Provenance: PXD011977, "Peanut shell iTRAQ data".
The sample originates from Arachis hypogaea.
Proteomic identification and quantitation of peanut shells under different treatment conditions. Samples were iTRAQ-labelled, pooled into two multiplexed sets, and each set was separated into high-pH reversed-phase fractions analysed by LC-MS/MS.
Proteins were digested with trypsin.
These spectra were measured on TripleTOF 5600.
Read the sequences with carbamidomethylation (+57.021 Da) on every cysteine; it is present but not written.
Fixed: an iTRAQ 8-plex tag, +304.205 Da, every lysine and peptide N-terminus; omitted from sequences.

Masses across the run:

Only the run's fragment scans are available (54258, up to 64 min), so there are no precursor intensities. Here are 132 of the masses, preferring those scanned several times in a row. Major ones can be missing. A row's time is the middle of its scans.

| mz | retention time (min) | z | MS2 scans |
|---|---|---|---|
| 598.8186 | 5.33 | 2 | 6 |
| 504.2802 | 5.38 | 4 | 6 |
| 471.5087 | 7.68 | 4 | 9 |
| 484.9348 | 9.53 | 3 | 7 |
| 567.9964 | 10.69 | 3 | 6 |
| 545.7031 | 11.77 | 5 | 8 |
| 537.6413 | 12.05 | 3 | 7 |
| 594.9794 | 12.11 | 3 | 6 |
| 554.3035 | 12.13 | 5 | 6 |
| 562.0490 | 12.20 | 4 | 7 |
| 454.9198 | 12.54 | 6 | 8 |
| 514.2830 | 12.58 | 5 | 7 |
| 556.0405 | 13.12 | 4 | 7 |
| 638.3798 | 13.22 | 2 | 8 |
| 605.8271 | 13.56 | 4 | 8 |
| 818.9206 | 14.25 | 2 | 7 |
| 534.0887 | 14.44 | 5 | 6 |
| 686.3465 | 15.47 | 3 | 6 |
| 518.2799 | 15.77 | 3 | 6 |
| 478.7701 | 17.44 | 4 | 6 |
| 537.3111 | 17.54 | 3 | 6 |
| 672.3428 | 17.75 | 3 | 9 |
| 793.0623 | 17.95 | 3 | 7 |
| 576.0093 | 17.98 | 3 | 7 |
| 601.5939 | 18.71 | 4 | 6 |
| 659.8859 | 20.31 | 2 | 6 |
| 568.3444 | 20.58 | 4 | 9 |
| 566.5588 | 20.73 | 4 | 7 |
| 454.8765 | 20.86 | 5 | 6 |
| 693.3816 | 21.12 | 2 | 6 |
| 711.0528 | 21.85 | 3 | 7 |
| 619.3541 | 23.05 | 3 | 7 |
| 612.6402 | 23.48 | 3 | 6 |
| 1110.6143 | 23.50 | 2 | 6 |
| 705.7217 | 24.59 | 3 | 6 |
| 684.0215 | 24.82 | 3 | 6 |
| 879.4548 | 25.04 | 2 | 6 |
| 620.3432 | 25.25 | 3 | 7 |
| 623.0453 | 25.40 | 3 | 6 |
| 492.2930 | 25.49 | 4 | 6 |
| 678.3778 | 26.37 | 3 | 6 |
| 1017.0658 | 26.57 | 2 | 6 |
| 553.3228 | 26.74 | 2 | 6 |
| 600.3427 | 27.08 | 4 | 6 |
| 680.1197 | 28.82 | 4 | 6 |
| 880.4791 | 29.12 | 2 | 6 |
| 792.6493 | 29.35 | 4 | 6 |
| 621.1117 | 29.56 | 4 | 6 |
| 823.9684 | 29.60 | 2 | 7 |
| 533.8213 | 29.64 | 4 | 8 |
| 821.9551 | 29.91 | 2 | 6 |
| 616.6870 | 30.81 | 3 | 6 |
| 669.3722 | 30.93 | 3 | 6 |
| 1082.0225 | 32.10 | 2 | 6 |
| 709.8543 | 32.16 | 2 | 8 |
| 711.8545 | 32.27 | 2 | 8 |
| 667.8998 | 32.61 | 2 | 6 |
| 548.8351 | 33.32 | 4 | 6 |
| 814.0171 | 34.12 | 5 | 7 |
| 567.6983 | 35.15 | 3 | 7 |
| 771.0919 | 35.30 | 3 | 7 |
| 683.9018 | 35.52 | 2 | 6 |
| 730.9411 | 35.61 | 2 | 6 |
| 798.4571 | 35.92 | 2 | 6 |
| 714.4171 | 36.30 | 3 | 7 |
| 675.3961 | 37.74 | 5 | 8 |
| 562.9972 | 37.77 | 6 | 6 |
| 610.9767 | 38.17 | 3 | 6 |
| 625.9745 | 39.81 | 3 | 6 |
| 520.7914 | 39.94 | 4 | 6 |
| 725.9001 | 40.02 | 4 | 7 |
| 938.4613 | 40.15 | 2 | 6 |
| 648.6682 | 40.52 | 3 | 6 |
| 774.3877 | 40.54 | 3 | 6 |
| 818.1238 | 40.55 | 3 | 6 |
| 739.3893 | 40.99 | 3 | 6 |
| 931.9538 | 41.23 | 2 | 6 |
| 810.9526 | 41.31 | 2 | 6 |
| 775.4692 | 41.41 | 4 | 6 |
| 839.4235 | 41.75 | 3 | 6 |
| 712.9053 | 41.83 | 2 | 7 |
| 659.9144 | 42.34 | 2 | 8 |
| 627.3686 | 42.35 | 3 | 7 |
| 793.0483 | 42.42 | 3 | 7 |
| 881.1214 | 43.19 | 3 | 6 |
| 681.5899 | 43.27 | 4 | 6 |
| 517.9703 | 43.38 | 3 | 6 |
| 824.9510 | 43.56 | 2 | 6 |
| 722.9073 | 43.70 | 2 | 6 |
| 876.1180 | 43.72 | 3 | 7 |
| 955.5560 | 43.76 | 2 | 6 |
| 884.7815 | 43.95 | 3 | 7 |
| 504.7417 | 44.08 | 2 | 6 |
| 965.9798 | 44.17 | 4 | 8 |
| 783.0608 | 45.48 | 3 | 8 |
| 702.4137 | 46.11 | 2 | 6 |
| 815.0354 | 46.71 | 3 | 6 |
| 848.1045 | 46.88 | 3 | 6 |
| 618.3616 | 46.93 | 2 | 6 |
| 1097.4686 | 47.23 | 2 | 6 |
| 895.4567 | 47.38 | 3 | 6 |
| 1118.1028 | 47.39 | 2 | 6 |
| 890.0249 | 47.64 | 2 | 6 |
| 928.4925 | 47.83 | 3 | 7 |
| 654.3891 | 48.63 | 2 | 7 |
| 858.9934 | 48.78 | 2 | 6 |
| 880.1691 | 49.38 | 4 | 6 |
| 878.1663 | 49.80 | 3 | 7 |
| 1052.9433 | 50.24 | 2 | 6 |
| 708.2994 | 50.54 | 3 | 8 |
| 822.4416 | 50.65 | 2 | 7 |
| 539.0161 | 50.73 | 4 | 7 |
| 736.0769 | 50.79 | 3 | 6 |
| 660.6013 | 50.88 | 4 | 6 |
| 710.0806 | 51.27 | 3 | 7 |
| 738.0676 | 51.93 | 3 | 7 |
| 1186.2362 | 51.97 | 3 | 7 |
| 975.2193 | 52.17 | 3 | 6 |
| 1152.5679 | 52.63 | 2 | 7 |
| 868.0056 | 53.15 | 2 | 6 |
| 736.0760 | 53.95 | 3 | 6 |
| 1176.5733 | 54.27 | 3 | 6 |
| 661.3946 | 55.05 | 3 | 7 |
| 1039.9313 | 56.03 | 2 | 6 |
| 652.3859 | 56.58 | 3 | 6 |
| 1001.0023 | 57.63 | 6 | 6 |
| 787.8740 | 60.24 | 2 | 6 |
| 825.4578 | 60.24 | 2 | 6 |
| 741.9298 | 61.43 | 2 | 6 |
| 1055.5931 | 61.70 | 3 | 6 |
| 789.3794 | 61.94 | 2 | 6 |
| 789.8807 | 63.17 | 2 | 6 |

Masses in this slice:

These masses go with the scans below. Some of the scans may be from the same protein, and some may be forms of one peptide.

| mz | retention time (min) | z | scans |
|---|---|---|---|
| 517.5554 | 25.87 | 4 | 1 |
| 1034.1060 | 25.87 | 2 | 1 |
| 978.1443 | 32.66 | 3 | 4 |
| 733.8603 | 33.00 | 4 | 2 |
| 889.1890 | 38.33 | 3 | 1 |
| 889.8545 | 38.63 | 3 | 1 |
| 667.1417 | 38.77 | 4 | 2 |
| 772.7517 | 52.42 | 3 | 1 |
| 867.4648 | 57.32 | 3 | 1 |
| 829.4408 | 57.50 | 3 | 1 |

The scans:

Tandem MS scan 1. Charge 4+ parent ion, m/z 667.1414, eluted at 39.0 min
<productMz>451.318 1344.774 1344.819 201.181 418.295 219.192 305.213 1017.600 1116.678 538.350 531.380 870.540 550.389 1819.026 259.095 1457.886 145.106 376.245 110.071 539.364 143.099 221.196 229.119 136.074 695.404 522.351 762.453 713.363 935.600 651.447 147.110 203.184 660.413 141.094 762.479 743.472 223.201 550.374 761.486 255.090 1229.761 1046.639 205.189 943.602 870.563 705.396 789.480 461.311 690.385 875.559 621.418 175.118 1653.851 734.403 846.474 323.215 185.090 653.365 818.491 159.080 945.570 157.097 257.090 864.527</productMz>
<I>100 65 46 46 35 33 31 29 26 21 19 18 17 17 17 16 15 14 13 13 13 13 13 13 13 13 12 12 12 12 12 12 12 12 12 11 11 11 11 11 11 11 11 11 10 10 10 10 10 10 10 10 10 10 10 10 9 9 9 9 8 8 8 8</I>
Proposed peptide: RQPALFVIDITSGDVQAVK
Probability: 0.99
Protein: acylaminoacyl-peptidase (Ahy_B02g060597, A0A445AJ02)
Peak assignments:
| m/z | ion |
|---|---|
| 451.318 | y1 |
| 1344.774 | b9 |
| 305.213 | whole tag |
| 1017.600 | b6 |
| 1116.678 | b7 |
| 870.540 | b5 |
| 550.389 | y2 |
| 1457.886 | b10 |
| 1229.761 | b8 |
| 461.311 | b1 |
| 621.418 | y3 |
| 945.570 | y6-H2O |

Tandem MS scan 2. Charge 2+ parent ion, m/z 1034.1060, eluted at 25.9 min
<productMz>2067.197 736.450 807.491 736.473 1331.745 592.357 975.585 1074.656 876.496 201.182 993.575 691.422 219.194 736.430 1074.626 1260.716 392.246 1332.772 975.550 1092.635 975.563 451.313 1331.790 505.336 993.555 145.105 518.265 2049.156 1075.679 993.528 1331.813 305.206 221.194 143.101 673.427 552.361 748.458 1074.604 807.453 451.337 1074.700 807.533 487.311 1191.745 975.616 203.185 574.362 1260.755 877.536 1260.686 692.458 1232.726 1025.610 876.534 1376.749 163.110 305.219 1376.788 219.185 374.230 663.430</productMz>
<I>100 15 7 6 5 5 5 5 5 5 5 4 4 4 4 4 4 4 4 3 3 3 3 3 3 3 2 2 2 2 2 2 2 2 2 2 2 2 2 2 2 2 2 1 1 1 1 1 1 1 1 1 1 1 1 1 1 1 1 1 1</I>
Proposed peptide: SLSVGQVVWAPSTK
Probability: 0.99
Protein: acylaminoacyl-peptidase (Ahy_B02g060597, A0A445AJ02)
Peak assignments:
| m/z | ion |
|---|---|
| 2067.197 | precursor |
| 736.450 | y4 |
| 807.491 | y5 |
| 1331.745 | b10 |
| 592.357 | b3 |
| 975.585 | b7 |
| 1074.656 | b8 |
| 876.496 | b6 |
| 993.575 | y6 |
| 691.422 | b4 |
| 1074.626 | y7-H2O |
| 1260.716 | b9 |
| 392.246 | b1 |
| 1092.635 | y7 |
| 975.563 | y6-H2O |
| 451.313 | y1 |
| 505.336 | b2 |
| 673.427 | b4-H2O |
| 552.361 | y2 |
| 748.458 | b5 |
| 487.311 | b2-H2O |
| 1232.726 | a9 |
| 1025.610 | precursor-NH3++ |
| 1376.788 | y10 |
| 663.430 | a4 |

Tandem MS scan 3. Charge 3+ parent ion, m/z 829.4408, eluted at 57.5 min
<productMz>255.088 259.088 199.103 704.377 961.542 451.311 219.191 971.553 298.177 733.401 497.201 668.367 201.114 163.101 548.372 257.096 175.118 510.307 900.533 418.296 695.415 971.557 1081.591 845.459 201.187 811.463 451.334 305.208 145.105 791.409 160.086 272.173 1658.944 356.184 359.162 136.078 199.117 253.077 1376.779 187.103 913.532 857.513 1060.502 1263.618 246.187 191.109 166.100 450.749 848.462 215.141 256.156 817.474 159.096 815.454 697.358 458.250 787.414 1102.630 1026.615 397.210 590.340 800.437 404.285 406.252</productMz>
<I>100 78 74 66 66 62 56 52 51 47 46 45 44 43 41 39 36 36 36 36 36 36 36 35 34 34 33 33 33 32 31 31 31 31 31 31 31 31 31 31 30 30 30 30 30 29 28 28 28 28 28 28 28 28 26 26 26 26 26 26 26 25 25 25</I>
Proposed peptide: unknown

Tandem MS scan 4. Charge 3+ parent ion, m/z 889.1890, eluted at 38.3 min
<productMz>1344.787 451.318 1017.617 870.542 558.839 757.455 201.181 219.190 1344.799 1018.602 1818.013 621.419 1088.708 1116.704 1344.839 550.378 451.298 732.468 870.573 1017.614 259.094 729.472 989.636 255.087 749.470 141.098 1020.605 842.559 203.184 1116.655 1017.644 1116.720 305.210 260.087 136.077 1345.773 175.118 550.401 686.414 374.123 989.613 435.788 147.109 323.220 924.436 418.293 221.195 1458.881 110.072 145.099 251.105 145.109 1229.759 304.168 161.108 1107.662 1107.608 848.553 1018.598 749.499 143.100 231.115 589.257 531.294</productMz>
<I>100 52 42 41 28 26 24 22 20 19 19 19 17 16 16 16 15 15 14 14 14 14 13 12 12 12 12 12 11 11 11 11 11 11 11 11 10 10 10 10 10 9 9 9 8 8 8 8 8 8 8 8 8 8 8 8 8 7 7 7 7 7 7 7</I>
The same neutral mass as scan 1, in a different charge state. Shared peaks include that scan's b5, b6, b8, b9, y1, y2 and y3.
Proposed peptide: RQPALFVIDITSGDVQAVK
Probability: 0.99
Protein: acylaminoacyl-peptidase (Ahy_B02g060597, A0A445AJ02)
Peak assignments:
| m/z | ion |
|---|---|
| 451.318 | y1 |
| 870.542 | b5 |
| 558.839 | b7++ |
| 757.455 | b4 |
| 1344.799 | b9 |
| 1818.013 | b14 |
| 621.419 | y3 |
| 1116.704 | b7 |
| 550.378 | y2 |
| 732.468 | y4-NH3 |
| 1017.614 | b6 |
| 749.470 | y4 |
| 1020.605 | y7 |
| 305.210 | whole tag |
| 260.087 | SGD internal |
| 686.414 | b3 |
| 989.613 | a6 |
| 1229.759 | b8 |
| 1107.608 | y8 |
| 848.553 | y5 |

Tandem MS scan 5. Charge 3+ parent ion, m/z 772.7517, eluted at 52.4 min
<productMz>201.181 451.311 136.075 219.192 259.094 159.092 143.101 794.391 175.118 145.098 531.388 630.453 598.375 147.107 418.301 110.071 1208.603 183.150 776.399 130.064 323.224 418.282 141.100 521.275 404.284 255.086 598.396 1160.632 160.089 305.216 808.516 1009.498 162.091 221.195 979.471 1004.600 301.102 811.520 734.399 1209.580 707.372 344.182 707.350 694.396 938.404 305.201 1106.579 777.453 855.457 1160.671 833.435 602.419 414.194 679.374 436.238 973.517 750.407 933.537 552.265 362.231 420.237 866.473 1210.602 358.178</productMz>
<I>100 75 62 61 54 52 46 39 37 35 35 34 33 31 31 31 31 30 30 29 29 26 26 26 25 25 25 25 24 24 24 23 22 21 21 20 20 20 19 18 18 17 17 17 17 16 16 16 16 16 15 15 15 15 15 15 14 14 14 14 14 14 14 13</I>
Proposed peptide: SEWSWLDVSNPIFK
Probability: 0.55
Also possible: something unlisted (0.45)
Protein: acylaminoacyl-peptidase (Ahy_B02g060597, A0A445AJ02), if the peptide is right
Peak assignments:
| m/z | ion |
|---|---|
| 451.311 | y1 |
| 159.092 | W immonium |
| 794.391 | b4 |
| 1208.603 | b7 |
| 776.399 | b4-H2O |
| 598.396 | y2 |
| 808.516 | y4 |
| 707.372 | b3 |
| 679.374 | a3 |

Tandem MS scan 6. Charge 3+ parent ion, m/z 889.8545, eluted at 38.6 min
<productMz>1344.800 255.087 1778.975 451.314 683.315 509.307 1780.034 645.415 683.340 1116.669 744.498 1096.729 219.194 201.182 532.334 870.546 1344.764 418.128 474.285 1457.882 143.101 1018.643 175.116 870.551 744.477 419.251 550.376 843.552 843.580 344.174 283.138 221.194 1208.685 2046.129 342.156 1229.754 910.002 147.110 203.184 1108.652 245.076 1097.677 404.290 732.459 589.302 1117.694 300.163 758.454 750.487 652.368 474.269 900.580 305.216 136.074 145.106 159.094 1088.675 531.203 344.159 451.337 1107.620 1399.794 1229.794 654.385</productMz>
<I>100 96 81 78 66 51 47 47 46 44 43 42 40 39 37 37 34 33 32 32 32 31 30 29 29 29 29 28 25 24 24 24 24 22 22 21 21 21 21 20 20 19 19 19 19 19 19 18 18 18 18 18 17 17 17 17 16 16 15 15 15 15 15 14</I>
Proposed peptide: RQPALFVIDITSGDVQAVK picked at isotope +2
Probability: 0.99
Protein: acylaminoacyl-peptidase (Ahy_B02g060597, A0A445AJ02)
Peak assignments:
| m/z | ion |
|---|---|
| 1344.800 | b9 |
| 1778.975 | y14-NH3 |
| 451.314 | y1 |
| 509.307 | b6++ |
| 1116.669 | b7 |
| 870.546 | b5 |
| 1457.882 | b10 |
| 550.376 | y2 |
| 1208.685 | y9 |
| 1229.754 | b8 |
| 732.459 | y4-NH3 |
| 652.368 | y10-H2O++ |
| 1088.675 | a7 |
| 1107.620 | y8 |

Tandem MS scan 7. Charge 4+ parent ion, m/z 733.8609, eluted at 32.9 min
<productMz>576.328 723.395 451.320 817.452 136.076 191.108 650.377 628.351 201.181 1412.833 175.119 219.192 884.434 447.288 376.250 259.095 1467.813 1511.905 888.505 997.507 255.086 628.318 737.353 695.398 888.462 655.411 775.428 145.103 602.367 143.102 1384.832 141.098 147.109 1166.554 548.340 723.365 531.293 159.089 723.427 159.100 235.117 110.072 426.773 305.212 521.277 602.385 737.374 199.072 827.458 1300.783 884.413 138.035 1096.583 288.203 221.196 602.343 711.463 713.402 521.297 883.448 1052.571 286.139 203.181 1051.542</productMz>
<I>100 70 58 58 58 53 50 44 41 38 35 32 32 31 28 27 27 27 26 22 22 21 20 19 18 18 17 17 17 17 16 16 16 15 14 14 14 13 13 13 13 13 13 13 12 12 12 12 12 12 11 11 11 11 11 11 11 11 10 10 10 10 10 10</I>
Proposed peptide: AAEFPSGLDESTEQDYASQSNLLR
Probability: 0.90
Protein: acylaminoacyl-peptidase (Ahy_B02g060597, A0A445AJ02)
Peak assignments:
| m/z | ion |
|---|---|
| 576.328 | b3 |
| 723.395 | b4 |
| 817.452 | y7 |
| 136.076 | Y immonium |
| 175.119 | y1 |
| 447.288 | b2 |
| 376.250 | b1 |
| 695.398 | a4 |
| 602.367 | y5 |
| 548.340 | a3 |
| 305.212 | whole tag |
| 288.203 | y2 |
| 713.402 | y6-NH3 |
| 286.139 | GLD internal |
| 1051.542 | y9 |

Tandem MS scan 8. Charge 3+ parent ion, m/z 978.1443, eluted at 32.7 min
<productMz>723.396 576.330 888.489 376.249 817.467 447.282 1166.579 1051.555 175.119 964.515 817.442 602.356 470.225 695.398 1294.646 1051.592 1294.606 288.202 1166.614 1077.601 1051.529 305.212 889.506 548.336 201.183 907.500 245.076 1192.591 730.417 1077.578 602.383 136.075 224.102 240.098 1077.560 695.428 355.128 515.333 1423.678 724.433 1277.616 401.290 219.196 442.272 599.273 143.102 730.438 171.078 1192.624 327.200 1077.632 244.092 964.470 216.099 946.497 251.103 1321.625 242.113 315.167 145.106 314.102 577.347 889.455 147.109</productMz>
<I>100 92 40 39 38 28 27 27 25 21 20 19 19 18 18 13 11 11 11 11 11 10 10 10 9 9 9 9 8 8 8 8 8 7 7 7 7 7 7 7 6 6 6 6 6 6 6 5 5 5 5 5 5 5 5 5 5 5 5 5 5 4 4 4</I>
Same neutral mass as scan 7, in a different charge state and at about the same time. The peaks in common include that scan's b2, b3, b4, y1, y2, y5, y7 and y9.
Proposed peptide: AAEFPSGLDESTEQDYASQSNLLR
Probability: 0.99
Protein: acylaminoacyl-peptidase (Ahy_B02g060597, A0A445AJ02)
Peak assignments:
| m/z | ion |
|---|---|
| 723.396 | b4 |
| 576.330 | b3 |
| 888.489 | y8 |
| 376.249 | b1 |
| 447.282 | b2 |
| 1166.579 | y10 |
| 1051.555 | y9 |
| 175.119 | y1 |
| 964.515 | b7 |
| 817.442 | y7 |
| 602.356 | y5 |
| 470.225 | PSGLD internal |
| 695.398 | a4 |
| 1294.646 | y11 |
| 288.202 | y2 |
| 305.212 | whole tag |
| 548.336 | a3 |
| 907.500 | b6 |
| 245.076 | DE internal |
| 730.417 | y6 |
| 1077.578 | b8 |
| 136.075 | Y immonium |
| 224.102 | PSG-H2O internal |
| 515.333 | y4 |
| 1423.678 | y12 |
| 1277.616 | y11-NH3 |
| 401.290 | y3 |
| 1192.624 | b9 |
| 244.092 | QD internal |
| 216.099 | SQ internal |
| 946.497 | b7-H2O |
| 242.113 | PSG internal |
| 315.167 | SNL internal |
| 889.455 | b6-H2O |

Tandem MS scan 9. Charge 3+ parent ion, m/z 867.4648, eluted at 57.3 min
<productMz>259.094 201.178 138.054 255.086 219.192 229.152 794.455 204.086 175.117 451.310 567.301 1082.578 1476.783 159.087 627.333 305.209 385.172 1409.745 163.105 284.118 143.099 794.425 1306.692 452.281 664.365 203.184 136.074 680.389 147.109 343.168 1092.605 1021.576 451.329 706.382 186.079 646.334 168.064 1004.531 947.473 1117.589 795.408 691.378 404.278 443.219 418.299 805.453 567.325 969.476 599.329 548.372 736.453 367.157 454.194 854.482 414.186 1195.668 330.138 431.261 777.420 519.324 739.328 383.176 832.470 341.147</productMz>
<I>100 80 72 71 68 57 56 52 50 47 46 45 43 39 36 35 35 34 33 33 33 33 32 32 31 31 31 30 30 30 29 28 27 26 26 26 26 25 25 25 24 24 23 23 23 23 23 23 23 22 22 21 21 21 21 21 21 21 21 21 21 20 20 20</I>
Proposed peptide: FN[Deamidated]LNVQAVN[Deamidated]VLLDNIHSIDR
Probability: 0.98
Protein: a variant or close relative of Clathrin heavy chain (Ahy_A07g031850, A0A445C5B9)
Peak assignments:
| m/z | ion |
|---|---|
| 175.117 | y1 |
| 567.301 | b2 |
| 1082.578 | y9 |
| 627.333 | y5 |
| 1409.745 | y12 |
| 794.425 | b4 |
| 1306.692 | b9 |
| 452.281 | b1 |
| 680.389 | b3 |
| 1092.605 | b7 |
| 1021.576 | b6 |
| 1004.531 | b6-NH3 |
| 969.476 | y8 |
| 777.420 | b4-NH3 |

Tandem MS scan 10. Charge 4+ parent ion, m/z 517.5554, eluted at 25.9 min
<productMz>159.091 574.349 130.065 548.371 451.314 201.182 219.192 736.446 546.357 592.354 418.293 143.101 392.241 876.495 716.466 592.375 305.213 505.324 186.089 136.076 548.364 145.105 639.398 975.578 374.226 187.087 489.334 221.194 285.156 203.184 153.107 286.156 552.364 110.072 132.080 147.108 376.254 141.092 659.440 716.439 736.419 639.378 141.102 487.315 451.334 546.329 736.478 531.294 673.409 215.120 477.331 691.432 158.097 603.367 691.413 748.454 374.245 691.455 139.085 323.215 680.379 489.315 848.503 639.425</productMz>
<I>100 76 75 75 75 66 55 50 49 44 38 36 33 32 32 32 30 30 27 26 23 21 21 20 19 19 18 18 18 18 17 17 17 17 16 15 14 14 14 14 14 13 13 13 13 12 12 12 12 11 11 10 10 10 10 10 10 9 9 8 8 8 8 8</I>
Same neutral mass as scan 2, at another charge and at about the same time. Recurring here: that scan's b3, b4, b5, b6, b7, y1, y2 and y4.
Proposed peptide: SLSVGQVVWAPSTK
Probability: 0.99
Protein: acylaminoacyl-peptidase (Ahy_B02g060597, A0A445AJ02)
Peak assignments:
| m/z | ion |
|---|---|
| 159.091 | W immonium |
| 574.349 | b3-H2O |
| 451.314 | y1 |
| 736.446 | y4 |
| 592.354 | b3 |
| 392.241 | b1 |
| 876.495 | b6 |
| 305.213 | whole tag |
| 505.324 | b2 |
| 639.398 | y3 |
| 975.578 | b7 |
| 285.156 | VGQ internal |
| 552.364 | y2 |
| 487.315 | b2-H2O |
| 673.409 | b4-H2O |
| 477.331 | a2 |
| 691.432 | b4 |
| 748.454 | b5 |
| 680.379 | y10-NH3++ |

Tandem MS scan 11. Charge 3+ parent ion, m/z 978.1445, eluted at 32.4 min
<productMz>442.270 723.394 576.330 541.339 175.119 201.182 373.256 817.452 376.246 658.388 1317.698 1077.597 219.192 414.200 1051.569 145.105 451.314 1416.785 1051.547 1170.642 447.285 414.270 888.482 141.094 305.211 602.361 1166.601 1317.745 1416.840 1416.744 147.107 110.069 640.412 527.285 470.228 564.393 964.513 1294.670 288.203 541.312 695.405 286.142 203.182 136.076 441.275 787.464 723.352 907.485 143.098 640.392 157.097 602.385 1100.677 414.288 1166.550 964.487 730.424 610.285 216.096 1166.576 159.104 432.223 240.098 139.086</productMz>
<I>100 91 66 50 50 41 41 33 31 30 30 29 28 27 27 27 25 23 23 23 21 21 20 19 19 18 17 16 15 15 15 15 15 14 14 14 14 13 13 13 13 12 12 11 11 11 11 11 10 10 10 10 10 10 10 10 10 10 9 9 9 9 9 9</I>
The same precursor as scan 8 and at about the same time. Recurring here: that scan's y1, y2, y5, y6, y7, y8, y9 and y10.
Proposed peptide: AAEFPSGLDESTEQDYASQSNLLR
Probability: 0.99
Protein: acylaminoacyl-peptidase (Ahy_B02g060597, A0A445AJ02)
Peak assignments:
| m/z | ion |
|---|---|
| 723.394 | b4 |
| 576.330 | b3 |
| 175.119 | y1 |
| 817.452 | y7 |
| 376.246 | b1 |
| 1077.597 | b8 |
| 1051.547 | y9 |
| 447.285 | b2 |
| 888.482 | y8 |
| 305.211 | whole tag |
| 602.361 | y5 |
| 964.513 | b7 |
| 288.203 | y2 |
| 695.405 | a4 |
| 136.076 | Y immonium |
| 907.485 | b6 |
| 730.424 | y6 |
| 1166.576 | y10 |
Probable second peptide in the scan: HVVFGQVVEGLDVVR (2+, m/z 979.06): y3 373.256, b2 541.339, b3 640.412, y6 658.388, y11 1170.642, y13 1416.785

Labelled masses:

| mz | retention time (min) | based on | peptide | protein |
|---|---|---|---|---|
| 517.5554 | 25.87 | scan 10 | SLSVGQVVWAPSTK | acylaminoacyl-peptidase (A0A445AJ02) |
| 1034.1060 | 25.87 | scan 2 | SLSVGQVVWAPSTK | acylaminoacyl-peptidase (A0A445AJ02) |
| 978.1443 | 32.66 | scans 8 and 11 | AAEFPSGLDESTEQDYASQSNLLR | acylaminoacyl-peptidase (A0A445AJ02) |
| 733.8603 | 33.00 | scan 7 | AAEFPSGLDESTEQDYASQSNLLR | acylaminoacyl-peptidase (A0A445AJ02) |
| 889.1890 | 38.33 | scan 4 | RQPALFVIDITSGDVQAVK | acylaminoacyl-peptidase (A0A445AJ02) |
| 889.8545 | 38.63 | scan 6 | RQPALFVIDITSGDVQAVK picked at isotope +2 | acylaminoacyl-peptidase (A0A445AJ02) |
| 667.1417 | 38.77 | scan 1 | RQPALFVIDITSGDVQAVK | acylaminoacyl-peptidase (A0A445AJ02) |
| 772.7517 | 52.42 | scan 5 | SEWSWLDVSNPIFK (uncertain) | acylaminoacyl-peptidase (A0A445AJ02), if the peptide is right |
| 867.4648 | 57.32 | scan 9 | FN[Deamidated]LNVQAVN[Deamidated]VLLDNIHSIDR | a variant or close relative of Clathrin heavy chain (A0A445C5B9) |
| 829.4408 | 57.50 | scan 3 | unknown | - |

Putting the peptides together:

- Scans 1, 2, 4, 6, 7, 8, 10 and 11: 3 peptides of acylaminoacyl-peptidase (Ahy_B02g060597, A0A445AJ02). These scans cover residues 6-29, 215-233 and 238-251 of its 772 residues. Scan 5 may belong here too.